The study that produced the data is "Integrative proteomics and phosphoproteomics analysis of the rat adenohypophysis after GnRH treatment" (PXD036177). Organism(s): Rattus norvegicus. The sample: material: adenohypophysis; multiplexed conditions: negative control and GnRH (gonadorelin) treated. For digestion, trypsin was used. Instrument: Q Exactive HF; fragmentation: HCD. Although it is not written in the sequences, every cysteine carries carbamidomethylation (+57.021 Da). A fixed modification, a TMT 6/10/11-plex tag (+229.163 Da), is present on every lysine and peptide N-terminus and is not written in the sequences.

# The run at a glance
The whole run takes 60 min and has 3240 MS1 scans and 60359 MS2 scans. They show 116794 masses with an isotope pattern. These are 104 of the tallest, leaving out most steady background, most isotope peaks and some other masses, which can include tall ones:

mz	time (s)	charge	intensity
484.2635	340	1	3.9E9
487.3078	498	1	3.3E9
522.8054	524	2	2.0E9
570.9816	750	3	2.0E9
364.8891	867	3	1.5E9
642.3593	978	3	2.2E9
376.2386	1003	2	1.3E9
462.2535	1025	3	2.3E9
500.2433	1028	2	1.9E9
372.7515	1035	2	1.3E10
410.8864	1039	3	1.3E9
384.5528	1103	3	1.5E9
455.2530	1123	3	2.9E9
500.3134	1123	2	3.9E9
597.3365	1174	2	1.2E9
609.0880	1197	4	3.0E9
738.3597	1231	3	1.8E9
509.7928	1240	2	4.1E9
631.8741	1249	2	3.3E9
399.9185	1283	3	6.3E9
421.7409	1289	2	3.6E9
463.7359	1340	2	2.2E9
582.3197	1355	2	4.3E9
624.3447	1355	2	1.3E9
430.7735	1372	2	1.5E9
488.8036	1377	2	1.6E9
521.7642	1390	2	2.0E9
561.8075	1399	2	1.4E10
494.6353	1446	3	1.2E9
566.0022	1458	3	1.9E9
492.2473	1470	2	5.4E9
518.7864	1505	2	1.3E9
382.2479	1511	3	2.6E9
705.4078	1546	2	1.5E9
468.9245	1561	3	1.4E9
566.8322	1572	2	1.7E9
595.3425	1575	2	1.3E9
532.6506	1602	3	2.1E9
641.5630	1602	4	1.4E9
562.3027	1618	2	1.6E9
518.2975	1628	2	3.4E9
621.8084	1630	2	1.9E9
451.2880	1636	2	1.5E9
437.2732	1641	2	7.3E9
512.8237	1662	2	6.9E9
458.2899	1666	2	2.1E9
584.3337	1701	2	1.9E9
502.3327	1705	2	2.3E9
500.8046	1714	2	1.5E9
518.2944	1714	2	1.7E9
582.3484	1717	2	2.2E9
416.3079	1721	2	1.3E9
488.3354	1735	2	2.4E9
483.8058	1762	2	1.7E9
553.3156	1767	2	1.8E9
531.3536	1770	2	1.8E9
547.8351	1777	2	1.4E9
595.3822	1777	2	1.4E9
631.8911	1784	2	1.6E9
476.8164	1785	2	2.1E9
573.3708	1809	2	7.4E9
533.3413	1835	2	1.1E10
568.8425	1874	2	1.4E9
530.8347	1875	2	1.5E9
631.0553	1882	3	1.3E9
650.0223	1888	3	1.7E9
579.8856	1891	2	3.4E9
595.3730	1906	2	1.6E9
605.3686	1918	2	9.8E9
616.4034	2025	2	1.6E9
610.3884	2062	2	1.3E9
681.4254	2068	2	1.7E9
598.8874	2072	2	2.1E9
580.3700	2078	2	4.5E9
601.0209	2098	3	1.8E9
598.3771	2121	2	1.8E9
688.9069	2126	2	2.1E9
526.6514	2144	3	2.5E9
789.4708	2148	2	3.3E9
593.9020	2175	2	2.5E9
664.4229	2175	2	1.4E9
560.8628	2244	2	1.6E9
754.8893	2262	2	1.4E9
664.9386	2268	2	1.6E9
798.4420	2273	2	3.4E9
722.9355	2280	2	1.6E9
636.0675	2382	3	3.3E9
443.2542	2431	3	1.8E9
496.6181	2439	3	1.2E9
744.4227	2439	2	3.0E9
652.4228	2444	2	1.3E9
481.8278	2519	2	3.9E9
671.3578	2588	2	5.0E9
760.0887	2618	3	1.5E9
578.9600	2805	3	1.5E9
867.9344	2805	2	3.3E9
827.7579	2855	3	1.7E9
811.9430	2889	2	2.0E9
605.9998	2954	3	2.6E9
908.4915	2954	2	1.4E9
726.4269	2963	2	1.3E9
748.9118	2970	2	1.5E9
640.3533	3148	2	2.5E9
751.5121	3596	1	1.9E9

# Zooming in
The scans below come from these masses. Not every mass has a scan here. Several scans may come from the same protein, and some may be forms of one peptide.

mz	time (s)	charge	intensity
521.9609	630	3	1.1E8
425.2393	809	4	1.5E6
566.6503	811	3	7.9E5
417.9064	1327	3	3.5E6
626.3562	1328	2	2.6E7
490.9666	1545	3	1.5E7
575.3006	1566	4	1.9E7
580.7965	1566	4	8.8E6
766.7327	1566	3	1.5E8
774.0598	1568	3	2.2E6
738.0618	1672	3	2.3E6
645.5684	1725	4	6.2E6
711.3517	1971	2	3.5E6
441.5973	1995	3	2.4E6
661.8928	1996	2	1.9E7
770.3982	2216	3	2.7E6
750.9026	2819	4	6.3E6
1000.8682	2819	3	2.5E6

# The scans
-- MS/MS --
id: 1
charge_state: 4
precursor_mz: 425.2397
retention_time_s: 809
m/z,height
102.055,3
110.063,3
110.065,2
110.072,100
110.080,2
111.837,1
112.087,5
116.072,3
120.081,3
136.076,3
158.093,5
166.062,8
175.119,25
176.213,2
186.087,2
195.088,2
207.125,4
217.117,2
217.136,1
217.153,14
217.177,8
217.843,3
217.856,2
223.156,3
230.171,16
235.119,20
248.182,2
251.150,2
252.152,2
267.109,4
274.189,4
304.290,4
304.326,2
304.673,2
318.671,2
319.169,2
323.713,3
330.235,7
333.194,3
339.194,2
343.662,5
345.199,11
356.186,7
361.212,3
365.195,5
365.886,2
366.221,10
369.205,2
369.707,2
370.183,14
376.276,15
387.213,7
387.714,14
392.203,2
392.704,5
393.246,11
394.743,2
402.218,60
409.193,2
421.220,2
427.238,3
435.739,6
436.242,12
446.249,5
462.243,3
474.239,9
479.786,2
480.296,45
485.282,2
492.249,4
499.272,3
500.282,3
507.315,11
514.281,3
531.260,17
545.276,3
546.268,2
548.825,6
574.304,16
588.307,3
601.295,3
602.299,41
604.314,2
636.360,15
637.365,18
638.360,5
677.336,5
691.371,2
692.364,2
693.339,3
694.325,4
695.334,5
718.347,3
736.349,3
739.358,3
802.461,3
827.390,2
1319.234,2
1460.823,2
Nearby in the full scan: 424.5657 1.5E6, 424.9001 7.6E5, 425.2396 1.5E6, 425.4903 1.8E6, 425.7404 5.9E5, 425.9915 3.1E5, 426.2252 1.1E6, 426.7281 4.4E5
First choice: DEGAHLAENKR
Assignment confidence: 99%
Fragment annotation: y(1)+ at 175.119 | y(3)++ at 323.713 | y(6)++ at 480.296 | y(7)++ at 548.825 | y(7)+++ at 366.221 | y(10)++++ at 339.194 | b(1)+ at 345.199 | b(2)+ at 474.239 | b(3)+ at 531.260 | b(4)+ at 602.299 | b(5)+ at 739.358 | b(5)++ at 370.183 | b(7)++ at 462.243 | y(1)-NH3+ at 158.093 | a(2)+ at 446.249 | a(4)+ at 574.304 | imm. E at 102.055 | imm. H at 110.072 | imm. R-NH3 at 112.087 | cleaved tag at 230.171

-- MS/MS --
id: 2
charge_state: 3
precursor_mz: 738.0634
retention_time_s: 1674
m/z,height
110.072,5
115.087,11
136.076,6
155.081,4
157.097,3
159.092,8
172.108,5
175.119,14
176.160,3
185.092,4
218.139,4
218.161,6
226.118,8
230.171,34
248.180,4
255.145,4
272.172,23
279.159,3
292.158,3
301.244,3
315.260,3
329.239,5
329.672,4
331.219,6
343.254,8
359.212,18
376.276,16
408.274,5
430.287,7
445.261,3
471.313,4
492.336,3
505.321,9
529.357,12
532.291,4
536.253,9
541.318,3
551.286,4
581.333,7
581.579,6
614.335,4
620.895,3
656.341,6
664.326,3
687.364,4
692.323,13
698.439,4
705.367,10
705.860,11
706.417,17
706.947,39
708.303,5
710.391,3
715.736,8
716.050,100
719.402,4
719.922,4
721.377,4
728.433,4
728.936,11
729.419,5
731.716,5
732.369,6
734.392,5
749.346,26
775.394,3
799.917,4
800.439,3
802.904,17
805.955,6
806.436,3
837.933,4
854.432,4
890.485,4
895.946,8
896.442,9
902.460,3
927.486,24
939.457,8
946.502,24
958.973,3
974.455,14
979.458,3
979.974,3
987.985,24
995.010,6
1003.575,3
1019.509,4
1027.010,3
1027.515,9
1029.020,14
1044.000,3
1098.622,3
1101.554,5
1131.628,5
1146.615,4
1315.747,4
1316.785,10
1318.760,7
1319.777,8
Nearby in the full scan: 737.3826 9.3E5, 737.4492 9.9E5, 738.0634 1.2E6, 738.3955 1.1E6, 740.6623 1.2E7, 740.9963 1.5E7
First choice: EPASPPFRPGPETDEK
Assignment confidence: 30%
Fragment annotation: y(1)+ at 376.276 | y(2)+ at 505.321 | y(8)+ at 1101.554 | y(8)++ at 551.286 | y(12)++ at 799.917 | y(15)++ at 927.486 | b(1)+ at 359.212 | b(4)+ at 614.335 | b(14)++ at 854.432 | a(1)+ at 331.219 | cleaved tag at 230.171

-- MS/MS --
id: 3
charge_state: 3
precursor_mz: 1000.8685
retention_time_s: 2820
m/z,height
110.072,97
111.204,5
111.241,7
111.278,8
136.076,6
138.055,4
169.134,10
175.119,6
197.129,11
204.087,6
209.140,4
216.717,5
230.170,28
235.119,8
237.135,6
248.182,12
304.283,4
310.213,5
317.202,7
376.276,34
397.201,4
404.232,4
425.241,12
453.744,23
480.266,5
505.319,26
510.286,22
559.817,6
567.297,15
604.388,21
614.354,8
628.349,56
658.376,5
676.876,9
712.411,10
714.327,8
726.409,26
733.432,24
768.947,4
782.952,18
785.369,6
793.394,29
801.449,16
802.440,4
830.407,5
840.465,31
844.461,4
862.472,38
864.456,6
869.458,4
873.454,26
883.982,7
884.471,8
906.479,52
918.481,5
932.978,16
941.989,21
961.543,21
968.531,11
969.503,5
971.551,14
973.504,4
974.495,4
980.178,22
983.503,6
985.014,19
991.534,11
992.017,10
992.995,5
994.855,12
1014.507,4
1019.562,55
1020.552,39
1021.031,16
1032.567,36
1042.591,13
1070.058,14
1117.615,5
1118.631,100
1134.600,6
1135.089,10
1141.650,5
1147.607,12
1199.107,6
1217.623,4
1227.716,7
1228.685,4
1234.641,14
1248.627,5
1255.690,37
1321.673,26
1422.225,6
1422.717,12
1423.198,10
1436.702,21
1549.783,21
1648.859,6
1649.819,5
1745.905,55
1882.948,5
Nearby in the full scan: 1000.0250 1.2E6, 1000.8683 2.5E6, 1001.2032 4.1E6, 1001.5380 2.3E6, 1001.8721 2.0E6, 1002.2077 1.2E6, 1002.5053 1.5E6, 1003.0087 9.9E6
First choice: SYSPELIVHPVLDSSDAVEEVEK
Assignment confidence: 99%
Fragment annotation: y(1)+ at 376.276 | y(2)+ at 505.319 | y(3)+ at 604.388 | y(4)+ at 733.432 | y(5)+ at 862.472 | y(6)+ at 961.543 | y(8)+ at 1147.607 | y(9)+ at 1234.641 | y(10)+ at 1321.673 | y(11)+ at 1436.702 | y(12)+ at 1549.783 | y(13)+ at 1648.859 | y(14)+ at 1745.905 | y(14)++ at 873.454 | y(15)+ at 1882.948 | y(15)++ at 941.989 | b(1)+ at 317.202 | b(2)+ at 480.266 | b(3)+ at 567.297 | b(5)+ at 793.394 | b(6)+ at 906.479 | b(7)+ at 1019.562 | b(8)+ at 1118.631 | b(9)+ at 1255.690 | b(9)++ at 628.349 | b(10)++ at 676.876 | b(11)++ at 726.409 | b(12)++ at 782.952 | b(13)++ at 840.465 | b(14)++ at 883.982 | b(16)++ at 985.014 | b(18)++ at 1070.058 | b(20)++ at 1199.107 | y(5)-H2O+ at 844.461 | y(14)-H2O++ at 864.456 | y(15)-H2O++ at 932.978 | p-H2O+++ at 994.855 | internal PV-CO at 169.134 | internal PV at 197.129 | internal VH-CO at 209.140 | internal HP at 235.119 | internal VH at 237.135 | internal PVL at 310.213 | internal PVLD at 425.241 | imm. H at 110.072 | imm. Y at 136.076 | cleaved tag at 230.170

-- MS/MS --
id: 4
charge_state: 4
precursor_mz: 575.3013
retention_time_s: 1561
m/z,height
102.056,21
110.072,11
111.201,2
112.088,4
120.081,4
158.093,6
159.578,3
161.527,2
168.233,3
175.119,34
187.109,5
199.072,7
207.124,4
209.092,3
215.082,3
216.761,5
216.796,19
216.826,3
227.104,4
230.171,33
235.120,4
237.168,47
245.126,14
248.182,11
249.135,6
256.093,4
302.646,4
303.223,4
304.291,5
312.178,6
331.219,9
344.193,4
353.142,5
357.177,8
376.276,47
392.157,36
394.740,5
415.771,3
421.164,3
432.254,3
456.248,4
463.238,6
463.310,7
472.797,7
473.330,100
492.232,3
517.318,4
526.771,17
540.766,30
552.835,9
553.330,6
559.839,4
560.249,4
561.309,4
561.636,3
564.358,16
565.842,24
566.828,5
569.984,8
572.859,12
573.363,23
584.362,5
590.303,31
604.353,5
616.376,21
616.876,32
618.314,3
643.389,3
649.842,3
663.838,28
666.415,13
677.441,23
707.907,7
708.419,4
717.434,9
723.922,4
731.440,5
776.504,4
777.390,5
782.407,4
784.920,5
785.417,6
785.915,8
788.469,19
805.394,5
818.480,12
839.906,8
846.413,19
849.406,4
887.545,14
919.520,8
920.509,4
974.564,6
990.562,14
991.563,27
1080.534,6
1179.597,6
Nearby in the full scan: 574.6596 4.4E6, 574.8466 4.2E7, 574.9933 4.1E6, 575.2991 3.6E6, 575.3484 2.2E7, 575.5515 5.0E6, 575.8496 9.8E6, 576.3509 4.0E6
First choice: GEGGTTNPHVFPEGSEPK
Assignment confidence: 90%
Fragment annotation: y(1)+ at 376.276 | y(2)+ at 473.330 | y(2)++ at 237.168 | b(7)+ at 846.413 | b(9)+ at 1080.534 | b(9)++ at 540.766 | b(10)+ at 1179.597 | b(10)++ at 590.303 | b(11)++ at 663.838 | b(14)++ at 805.394 | y(3)-H2O+ at 584.362 | b(15)-H2O++ at 839.906 | imm. E at 102.056 | imm. H at 110.072 | imm. F at 120.081 | cleaved tag at 230.171

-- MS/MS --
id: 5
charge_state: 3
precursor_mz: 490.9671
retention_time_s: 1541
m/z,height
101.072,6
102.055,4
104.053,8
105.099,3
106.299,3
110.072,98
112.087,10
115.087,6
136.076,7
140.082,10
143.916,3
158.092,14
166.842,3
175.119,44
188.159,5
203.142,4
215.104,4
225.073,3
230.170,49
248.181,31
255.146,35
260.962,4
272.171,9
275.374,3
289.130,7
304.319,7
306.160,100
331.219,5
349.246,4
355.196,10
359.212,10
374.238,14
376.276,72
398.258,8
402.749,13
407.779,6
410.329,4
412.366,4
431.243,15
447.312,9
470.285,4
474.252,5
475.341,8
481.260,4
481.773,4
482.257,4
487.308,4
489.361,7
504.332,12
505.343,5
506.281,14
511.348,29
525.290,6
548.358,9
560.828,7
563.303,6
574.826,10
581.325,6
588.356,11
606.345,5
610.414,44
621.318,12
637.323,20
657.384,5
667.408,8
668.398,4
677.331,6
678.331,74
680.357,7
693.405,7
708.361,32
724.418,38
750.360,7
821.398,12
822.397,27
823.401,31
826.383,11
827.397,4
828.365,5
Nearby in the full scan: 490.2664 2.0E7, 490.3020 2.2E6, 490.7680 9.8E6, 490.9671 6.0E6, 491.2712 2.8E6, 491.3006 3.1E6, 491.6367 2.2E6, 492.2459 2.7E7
First choice: PALVHGYQK
Assignment confidence: 99%
Fragment annotation: y(1)+ at 376.276 | y(2)+ at 504.332 | y(3)+ at 667.408 | y(4)+ at 724.418 | y(5)++ at 431.243 | b(2)+ at 398.258 | b(3)+ at 511.348 | b(4)+ at 610.414 | b(5)++ at 374.238 | b(6)++ at 402.749 | y(2)-NH3+ at 487.308 | imm. Q at 101.072 | imm. H at 110.072 | imm. Y at 136.076 | cleaved tag at 230.170

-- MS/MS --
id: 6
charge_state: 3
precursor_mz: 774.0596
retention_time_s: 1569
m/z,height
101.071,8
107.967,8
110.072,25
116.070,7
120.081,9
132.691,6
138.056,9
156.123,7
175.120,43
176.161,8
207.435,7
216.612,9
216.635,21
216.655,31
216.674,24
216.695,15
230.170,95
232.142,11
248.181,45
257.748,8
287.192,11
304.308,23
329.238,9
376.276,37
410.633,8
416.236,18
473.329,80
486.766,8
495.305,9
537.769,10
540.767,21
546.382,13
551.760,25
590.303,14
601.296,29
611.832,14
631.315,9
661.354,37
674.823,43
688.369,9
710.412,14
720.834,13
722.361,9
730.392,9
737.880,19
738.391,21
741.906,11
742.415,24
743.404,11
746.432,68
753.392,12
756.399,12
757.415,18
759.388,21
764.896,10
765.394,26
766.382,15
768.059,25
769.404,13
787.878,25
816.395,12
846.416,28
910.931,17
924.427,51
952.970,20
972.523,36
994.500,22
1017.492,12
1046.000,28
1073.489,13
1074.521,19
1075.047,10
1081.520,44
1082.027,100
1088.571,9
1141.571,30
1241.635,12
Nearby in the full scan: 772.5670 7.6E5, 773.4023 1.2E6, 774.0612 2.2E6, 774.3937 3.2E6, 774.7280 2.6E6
First choice: unassigned

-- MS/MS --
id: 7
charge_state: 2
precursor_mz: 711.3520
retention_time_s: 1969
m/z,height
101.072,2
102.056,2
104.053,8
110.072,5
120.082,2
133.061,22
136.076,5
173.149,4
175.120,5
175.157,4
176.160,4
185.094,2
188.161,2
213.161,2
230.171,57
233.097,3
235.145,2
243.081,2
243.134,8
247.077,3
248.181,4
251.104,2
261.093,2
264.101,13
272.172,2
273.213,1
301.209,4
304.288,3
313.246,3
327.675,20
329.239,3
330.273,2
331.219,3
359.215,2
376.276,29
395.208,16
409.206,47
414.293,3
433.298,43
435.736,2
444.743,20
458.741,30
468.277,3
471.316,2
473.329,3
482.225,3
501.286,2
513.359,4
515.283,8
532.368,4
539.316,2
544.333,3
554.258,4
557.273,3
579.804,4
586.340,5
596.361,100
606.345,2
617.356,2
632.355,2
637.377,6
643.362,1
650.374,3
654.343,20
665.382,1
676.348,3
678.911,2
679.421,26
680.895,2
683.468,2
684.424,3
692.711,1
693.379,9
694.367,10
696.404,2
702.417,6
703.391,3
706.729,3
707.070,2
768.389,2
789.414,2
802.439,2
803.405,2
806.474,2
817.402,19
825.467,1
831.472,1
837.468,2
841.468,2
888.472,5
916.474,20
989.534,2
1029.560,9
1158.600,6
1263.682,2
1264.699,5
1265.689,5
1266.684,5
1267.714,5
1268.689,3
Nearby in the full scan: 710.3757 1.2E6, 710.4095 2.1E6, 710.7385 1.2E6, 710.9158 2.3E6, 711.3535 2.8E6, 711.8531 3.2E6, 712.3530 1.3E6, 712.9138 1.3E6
First choice: THADYVLEMN
Assignment confidence: 99%
Fragment annotation: y(1)+ at 133.061 | y(2)+ at 264.101 | b(1)+ at 331.219 | b(2)+ at 468.277 | b(3)+ at 539.316 | b(4)+ at 654.343 | b(5)+ at 817.402 | b(5)++ at 409.206 | b(6)+ at 916.474 | b(6)++ at 458.741 | b(7)+ at 1029.560 | b(7)++ at 515.283 | b(8)+ at 1158.600 | b(8)++ at 579.804 | y(2)-NH3+ at 247.077 | a(5)+ at 789.414 | a(6)+ at 888.472 | imm. E at 102.056 | imm. M at 104.053 | imm. H at 110.072 | imm. Y at 136.076 | cleaved tag at 230.171

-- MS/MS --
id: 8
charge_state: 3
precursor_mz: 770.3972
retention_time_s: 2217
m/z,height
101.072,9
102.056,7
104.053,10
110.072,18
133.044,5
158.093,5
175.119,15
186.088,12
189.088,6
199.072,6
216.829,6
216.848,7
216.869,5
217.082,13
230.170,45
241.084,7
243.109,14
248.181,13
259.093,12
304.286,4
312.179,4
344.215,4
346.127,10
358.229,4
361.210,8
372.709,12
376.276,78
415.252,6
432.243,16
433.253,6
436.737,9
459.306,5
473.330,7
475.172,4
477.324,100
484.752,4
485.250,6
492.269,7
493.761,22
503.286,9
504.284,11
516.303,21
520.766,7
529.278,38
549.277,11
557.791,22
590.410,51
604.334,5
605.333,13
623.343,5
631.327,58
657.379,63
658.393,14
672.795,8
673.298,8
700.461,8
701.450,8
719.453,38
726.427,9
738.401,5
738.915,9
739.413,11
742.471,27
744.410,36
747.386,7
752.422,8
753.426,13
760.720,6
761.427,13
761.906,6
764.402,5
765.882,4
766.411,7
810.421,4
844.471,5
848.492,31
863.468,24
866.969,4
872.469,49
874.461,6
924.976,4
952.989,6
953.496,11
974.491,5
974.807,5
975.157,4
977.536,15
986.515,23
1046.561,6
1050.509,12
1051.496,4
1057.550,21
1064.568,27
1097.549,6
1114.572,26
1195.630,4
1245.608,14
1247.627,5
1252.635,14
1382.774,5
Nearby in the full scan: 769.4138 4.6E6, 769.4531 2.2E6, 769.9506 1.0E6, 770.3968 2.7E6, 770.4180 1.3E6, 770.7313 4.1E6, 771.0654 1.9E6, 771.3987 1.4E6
First choice: NATDLQNAGMSEEELTK
Assignment confidence: 99%
Fragment annotation: y(1)+ at 376.276 | y(2)+ at 477.324 | y(3)+ at 590.410 | y(4)+ at 719.453 | y(5)+ at 848.492 | y(6)+ at 977.536 | y(7)+ at 1064.568 | y(9)+ at 1252.635 | b(1)+ at 344.215 | b(2)+ at 415.252 | b(3)+ at 516.303 | b(4)+ at 631.327 | b(5)+ at 744.410 | b(6)+ at 872.469 | b(7)+ at 986.515 | b(8)+ at 1057.550 | b(9)+ at 1114.572 | b(10)+ at 1245.608 | y(4)-H2O+ at 701.450 | y(7)-H2O+ at 1046.561 | y(16)-H2O++ at 974.491 | b(9)-NH3+ at 1097.549 | a(6)+ at 844.471 | p-H2O+++ at 764.402 | internal NA-CO at 158.093 | internal NA at 186.088 | internal TD-CO at 189.088 | internal TD-H2O at 199.072 | internal TD at 217.082 | internal EE-H2O at 241.084 | internal QN at 243.109 | internal EE at 259.093 | internal SEE at 346.127 | imm. Q at 101.072 | imm. E at 102.056 | imm. M at 104.053 | cleaved tag at 230.170

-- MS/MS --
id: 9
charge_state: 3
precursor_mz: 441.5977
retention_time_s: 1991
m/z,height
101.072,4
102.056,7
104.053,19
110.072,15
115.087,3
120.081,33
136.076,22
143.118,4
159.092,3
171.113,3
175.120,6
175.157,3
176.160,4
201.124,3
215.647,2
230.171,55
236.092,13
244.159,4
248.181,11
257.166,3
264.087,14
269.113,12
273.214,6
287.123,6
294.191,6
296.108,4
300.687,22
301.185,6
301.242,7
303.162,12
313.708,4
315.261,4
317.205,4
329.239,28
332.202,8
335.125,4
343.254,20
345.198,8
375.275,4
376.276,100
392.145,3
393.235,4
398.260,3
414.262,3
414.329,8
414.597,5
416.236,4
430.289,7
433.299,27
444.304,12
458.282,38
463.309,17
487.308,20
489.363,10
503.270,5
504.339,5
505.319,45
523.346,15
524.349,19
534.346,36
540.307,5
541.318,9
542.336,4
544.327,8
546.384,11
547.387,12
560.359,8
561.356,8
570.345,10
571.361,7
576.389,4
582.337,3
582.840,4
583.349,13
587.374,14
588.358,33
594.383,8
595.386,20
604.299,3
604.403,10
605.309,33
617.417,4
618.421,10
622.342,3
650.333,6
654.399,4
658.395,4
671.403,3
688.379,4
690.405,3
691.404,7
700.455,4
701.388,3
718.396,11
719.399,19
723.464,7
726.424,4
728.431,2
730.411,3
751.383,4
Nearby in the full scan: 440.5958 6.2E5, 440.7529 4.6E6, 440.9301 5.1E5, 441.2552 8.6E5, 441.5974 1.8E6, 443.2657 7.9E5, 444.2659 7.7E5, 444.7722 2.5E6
First choice: SIGTMVEK
Assignment confidence: 99%
Fragment annotation: y(1)+ at 376.276 | y(2)+ at 505.319 | b(1)+ at 317.205 | b(2)+ at 430.289 | b(3)+ at 487.308 | b(4)+ at 588.358 | b(5)+ at 719.399 | y(2)-H2O++ at 244.159 | y(4)-NH3+ at 718.396 | b(4)-H2O+ at 570.345 | b(5)-H2O+ at 701.388 | a(4)+ at 560.359 | a(5)+ at 691.404 | imm. E at 102.056 | imm. M at 104.053 | cleaved tag at 230.171

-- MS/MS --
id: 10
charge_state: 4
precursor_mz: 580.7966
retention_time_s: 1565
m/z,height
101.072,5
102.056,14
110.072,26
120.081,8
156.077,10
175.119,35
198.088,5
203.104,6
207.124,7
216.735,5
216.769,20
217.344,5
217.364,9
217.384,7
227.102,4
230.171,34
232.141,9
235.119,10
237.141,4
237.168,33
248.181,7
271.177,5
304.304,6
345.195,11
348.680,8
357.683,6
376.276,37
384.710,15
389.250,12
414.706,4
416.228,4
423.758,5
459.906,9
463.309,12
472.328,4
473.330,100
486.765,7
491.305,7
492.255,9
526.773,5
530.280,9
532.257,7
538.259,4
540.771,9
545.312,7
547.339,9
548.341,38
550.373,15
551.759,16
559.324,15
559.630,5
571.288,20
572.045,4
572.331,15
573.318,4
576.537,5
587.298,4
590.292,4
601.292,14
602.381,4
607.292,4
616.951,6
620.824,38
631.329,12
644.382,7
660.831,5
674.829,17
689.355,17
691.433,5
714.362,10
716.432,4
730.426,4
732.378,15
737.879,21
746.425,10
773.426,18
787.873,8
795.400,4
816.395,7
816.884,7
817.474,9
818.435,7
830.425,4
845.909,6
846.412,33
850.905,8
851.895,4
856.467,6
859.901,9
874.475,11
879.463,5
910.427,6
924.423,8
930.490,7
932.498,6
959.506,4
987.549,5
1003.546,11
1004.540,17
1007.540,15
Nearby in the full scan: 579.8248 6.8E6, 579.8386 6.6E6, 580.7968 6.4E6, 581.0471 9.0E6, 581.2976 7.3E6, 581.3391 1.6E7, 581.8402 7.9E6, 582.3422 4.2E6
First choice: unidentified

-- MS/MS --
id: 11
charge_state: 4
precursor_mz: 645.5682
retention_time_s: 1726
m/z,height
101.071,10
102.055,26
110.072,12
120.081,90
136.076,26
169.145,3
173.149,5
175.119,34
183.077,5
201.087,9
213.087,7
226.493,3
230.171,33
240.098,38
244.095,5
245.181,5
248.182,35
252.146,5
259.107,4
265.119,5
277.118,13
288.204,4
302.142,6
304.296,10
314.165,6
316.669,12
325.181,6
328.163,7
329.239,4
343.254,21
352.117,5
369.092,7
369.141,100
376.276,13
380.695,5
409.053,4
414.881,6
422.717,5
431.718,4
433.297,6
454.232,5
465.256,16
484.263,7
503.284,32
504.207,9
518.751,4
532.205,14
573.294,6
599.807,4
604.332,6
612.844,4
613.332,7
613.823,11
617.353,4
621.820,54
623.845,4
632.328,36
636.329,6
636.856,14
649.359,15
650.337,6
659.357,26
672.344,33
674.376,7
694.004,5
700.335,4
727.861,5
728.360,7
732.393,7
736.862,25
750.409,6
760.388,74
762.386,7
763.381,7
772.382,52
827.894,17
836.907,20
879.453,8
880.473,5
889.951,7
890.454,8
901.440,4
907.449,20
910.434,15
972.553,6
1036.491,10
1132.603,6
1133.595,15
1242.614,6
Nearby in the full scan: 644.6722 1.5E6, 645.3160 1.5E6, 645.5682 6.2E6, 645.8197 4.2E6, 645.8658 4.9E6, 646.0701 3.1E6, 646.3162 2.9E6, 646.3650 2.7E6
First choice: ICEQFEAETPTDSEATHRAR isolated at M+2
Assignment confidence: 80%
Fragment annotation: y(1)+ at 175.119 | b(1)+ at 343.254 | b(2)+ at 503.284 | b(3)+ at 632.328 | b(4)+ at 760.388 | b(5)+ at 907.449 | b(6)+ at 1036.491 | y(8)-NH3+ at 910.434 | a(3)+ at 604.332 | a(4)+ at 732.393 | a(5)+ at 879.453 | imm. Q at 101.071 | imm. E at 102.055 | imm. H at 110.072 | imm. F at 120.081 | cleaved tag at 230.171

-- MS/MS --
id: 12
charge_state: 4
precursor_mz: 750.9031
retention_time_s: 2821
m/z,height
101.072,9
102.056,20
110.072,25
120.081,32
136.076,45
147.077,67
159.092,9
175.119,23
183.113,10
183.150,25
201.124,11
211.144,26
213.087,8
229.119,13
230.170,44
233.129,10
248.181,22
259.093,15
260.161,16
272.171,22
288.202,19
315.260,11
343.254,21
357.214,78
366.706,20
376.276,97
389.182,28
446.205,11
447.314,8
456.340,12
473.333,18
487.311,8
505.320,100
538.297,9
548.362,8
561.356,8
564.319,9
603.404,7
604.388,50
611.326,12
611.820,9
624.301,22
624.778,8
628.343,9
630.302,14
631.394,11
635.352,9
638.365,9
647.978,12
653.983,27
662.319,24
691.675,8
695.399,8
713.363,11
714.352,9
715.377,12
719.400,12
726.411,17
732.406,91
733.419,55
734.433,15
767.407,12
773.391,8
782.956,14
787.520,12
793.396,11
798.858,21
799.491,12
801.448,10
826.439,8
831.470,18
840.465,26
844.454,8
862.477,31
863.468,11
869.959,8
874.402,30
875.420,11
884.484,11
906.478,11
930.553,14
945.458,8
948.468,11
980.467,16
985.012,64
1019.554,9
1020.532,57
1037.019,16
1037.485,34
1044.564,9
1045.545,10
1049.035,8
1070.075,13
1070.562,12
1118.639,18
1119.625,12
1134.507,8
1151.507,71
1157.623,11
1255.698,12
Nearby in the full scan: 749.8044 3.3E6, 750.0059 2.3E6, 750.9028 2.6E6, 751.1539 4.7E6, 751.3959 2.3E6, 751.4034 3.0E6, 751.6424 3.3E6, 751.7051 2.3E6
The same neutral mass as scan 3, at another charge and at about the same time. The peaks in common include that scan's b(12)++, b(13)++, b(16)++, b(18)++, y(1)+, y(2)+, y(3)+ and y(5)+.
First choice: SYSPELIVHPVLDSSDAVEEVEK
Assignment confidence: 99%
Fragment annotation: y(1)+ at 376.276 | y(2)+ at 505.320 | y(3)+ at 604.388 | y(5)+ at 862.477 | b(5)+ at 793.396 | b(6)+ at 906.478 | b(7)+ at 1019.554 | b(8)+ at 1118.639 | b(9)+ at 1255.698 | b(9)++ at 628.343 | b(11)++ at 726.411 | b(12)++ at 782.956 | b(13)++ at 840.465 | b(16)++ at 985.012 | b(17)++ at 1020.532 | b(18)++ at 1070.075 | y(2)-H2O+ at 487.311 | y(5)-H2O+ at 844.454 | b(13)-H2O++ at 831.470 | imm. E at 102.056 | imm. H at 110.072 | imm. Y at 136.076 | cleaved tag at 230.170

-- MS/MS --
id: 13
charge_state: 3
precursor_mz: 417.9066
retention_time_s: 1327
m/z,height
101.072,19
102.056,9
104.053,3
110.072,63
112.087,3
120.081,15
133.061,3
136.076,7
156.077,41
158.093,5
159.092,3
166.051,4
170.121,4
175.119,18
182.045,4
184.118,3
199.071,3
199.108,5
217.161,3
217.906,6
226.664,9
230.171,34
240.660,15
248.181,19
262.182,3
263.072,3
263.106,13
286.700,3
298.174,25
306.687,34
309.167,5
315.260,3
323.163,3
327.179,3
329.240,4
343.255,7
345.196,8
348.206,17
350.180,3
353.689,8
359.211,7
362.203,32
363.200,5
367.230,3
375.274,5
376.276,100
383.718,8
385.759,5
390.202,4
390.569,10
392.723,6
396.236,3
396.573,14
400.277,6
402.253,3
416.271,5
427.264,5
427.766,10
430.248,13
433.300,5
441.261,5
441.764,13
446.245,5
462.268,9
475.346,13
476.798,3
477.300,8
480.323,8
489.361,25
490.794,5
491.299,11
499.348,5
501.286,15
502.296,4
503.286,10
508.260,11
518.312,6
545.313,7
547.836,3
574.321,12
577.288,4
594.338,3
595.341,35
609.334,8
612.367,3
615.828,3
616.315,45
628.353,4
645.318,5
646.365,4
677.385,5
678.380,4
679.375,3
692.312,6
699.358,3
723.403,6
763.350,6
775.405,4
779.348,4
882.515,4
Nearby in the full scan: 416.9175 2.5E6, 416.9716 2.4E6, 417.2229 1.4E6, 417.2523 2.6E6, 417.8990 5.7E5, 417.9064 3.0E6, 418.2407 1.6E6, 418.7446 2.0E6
First choice: EAADM[Oxidation]LK
Assignment confidence: 98%
Fragment annotation: y(1)+ at 376.276 | y(2)+ at 489.361 | b(1)+ at 359.211 | b(2)+ at 430.248 | b(3)+ at 501.286 | b(4)+ at 616.315 | b(5)+ at 763.350 | a(2)+ at 402.253 | p-CH4SO+++ at 396.573 | imm. E at 102.056 | imm. M at 104.053 | cleaved tag at 230.171

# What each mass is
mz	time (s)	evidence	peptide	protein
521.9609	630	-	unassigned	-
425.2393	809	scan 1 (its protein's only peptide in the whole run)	DEGAHLAENKR	Ttc33 (rests on one peptide)
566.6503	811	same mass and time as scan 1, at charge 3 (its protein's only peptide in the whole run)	DEGAHLAENKR	Ttc33 (rests on one peptide)
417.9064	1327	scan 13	EAADM[Oxidation]LK	Dnm1l
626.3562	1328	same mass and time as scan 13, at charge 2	EAADM[Oxidation]LK	Dnm1l
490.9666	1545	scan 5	PALVHGYQK	Naxd
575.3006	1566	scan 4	GEGGTTNPHVFPEGSEPK	Otub1
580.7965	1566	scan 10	unassigned	-
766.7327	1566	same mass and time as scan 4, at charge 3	GEGGTTNPHVFPEGSEPK	Otub1
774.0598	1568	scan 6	unassigned	-
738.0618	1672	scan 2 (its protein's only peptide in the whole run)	EPASPPFRPGPETDEK (only a guess)	Sema4c, if the peptide is right (rests on one peptide)
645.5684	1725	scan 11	ICEQFEAETPTDSEATHRAR isolated at M+2 (uncertain)	Peroxisomal biogenesis factor 19 (A6JG24), if the peptide is right
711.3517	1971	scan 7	THADYVLEMN	Thop1
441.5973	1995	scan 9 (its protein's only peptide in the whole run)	SIGTMVEK	Mipep (rests on one peptide)
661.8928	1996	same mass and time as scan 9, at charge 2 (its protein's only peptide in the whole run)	SIGTMVEK	Mipep (rests on one peptide)
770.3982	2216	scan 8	NATDLQNAGMSEEELTK	Peroxisomal biogenesis factor 19 (A6JG24)
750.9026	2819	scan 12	SYSPELIVHPVLDSSDAVEEVEK	Naxd
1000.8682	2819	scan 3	SYSPELIVHPVLDSSDAVEEVEK	Naxd

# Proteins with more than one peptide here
- Scans 3, 5 and 12: 2 peptides of ATP-dependent (S)-NAD(P)H-hydrate dehydratase (Naxd, D4AAT7). These scans cover residues 114-136 and 188-196 of its 343 residues.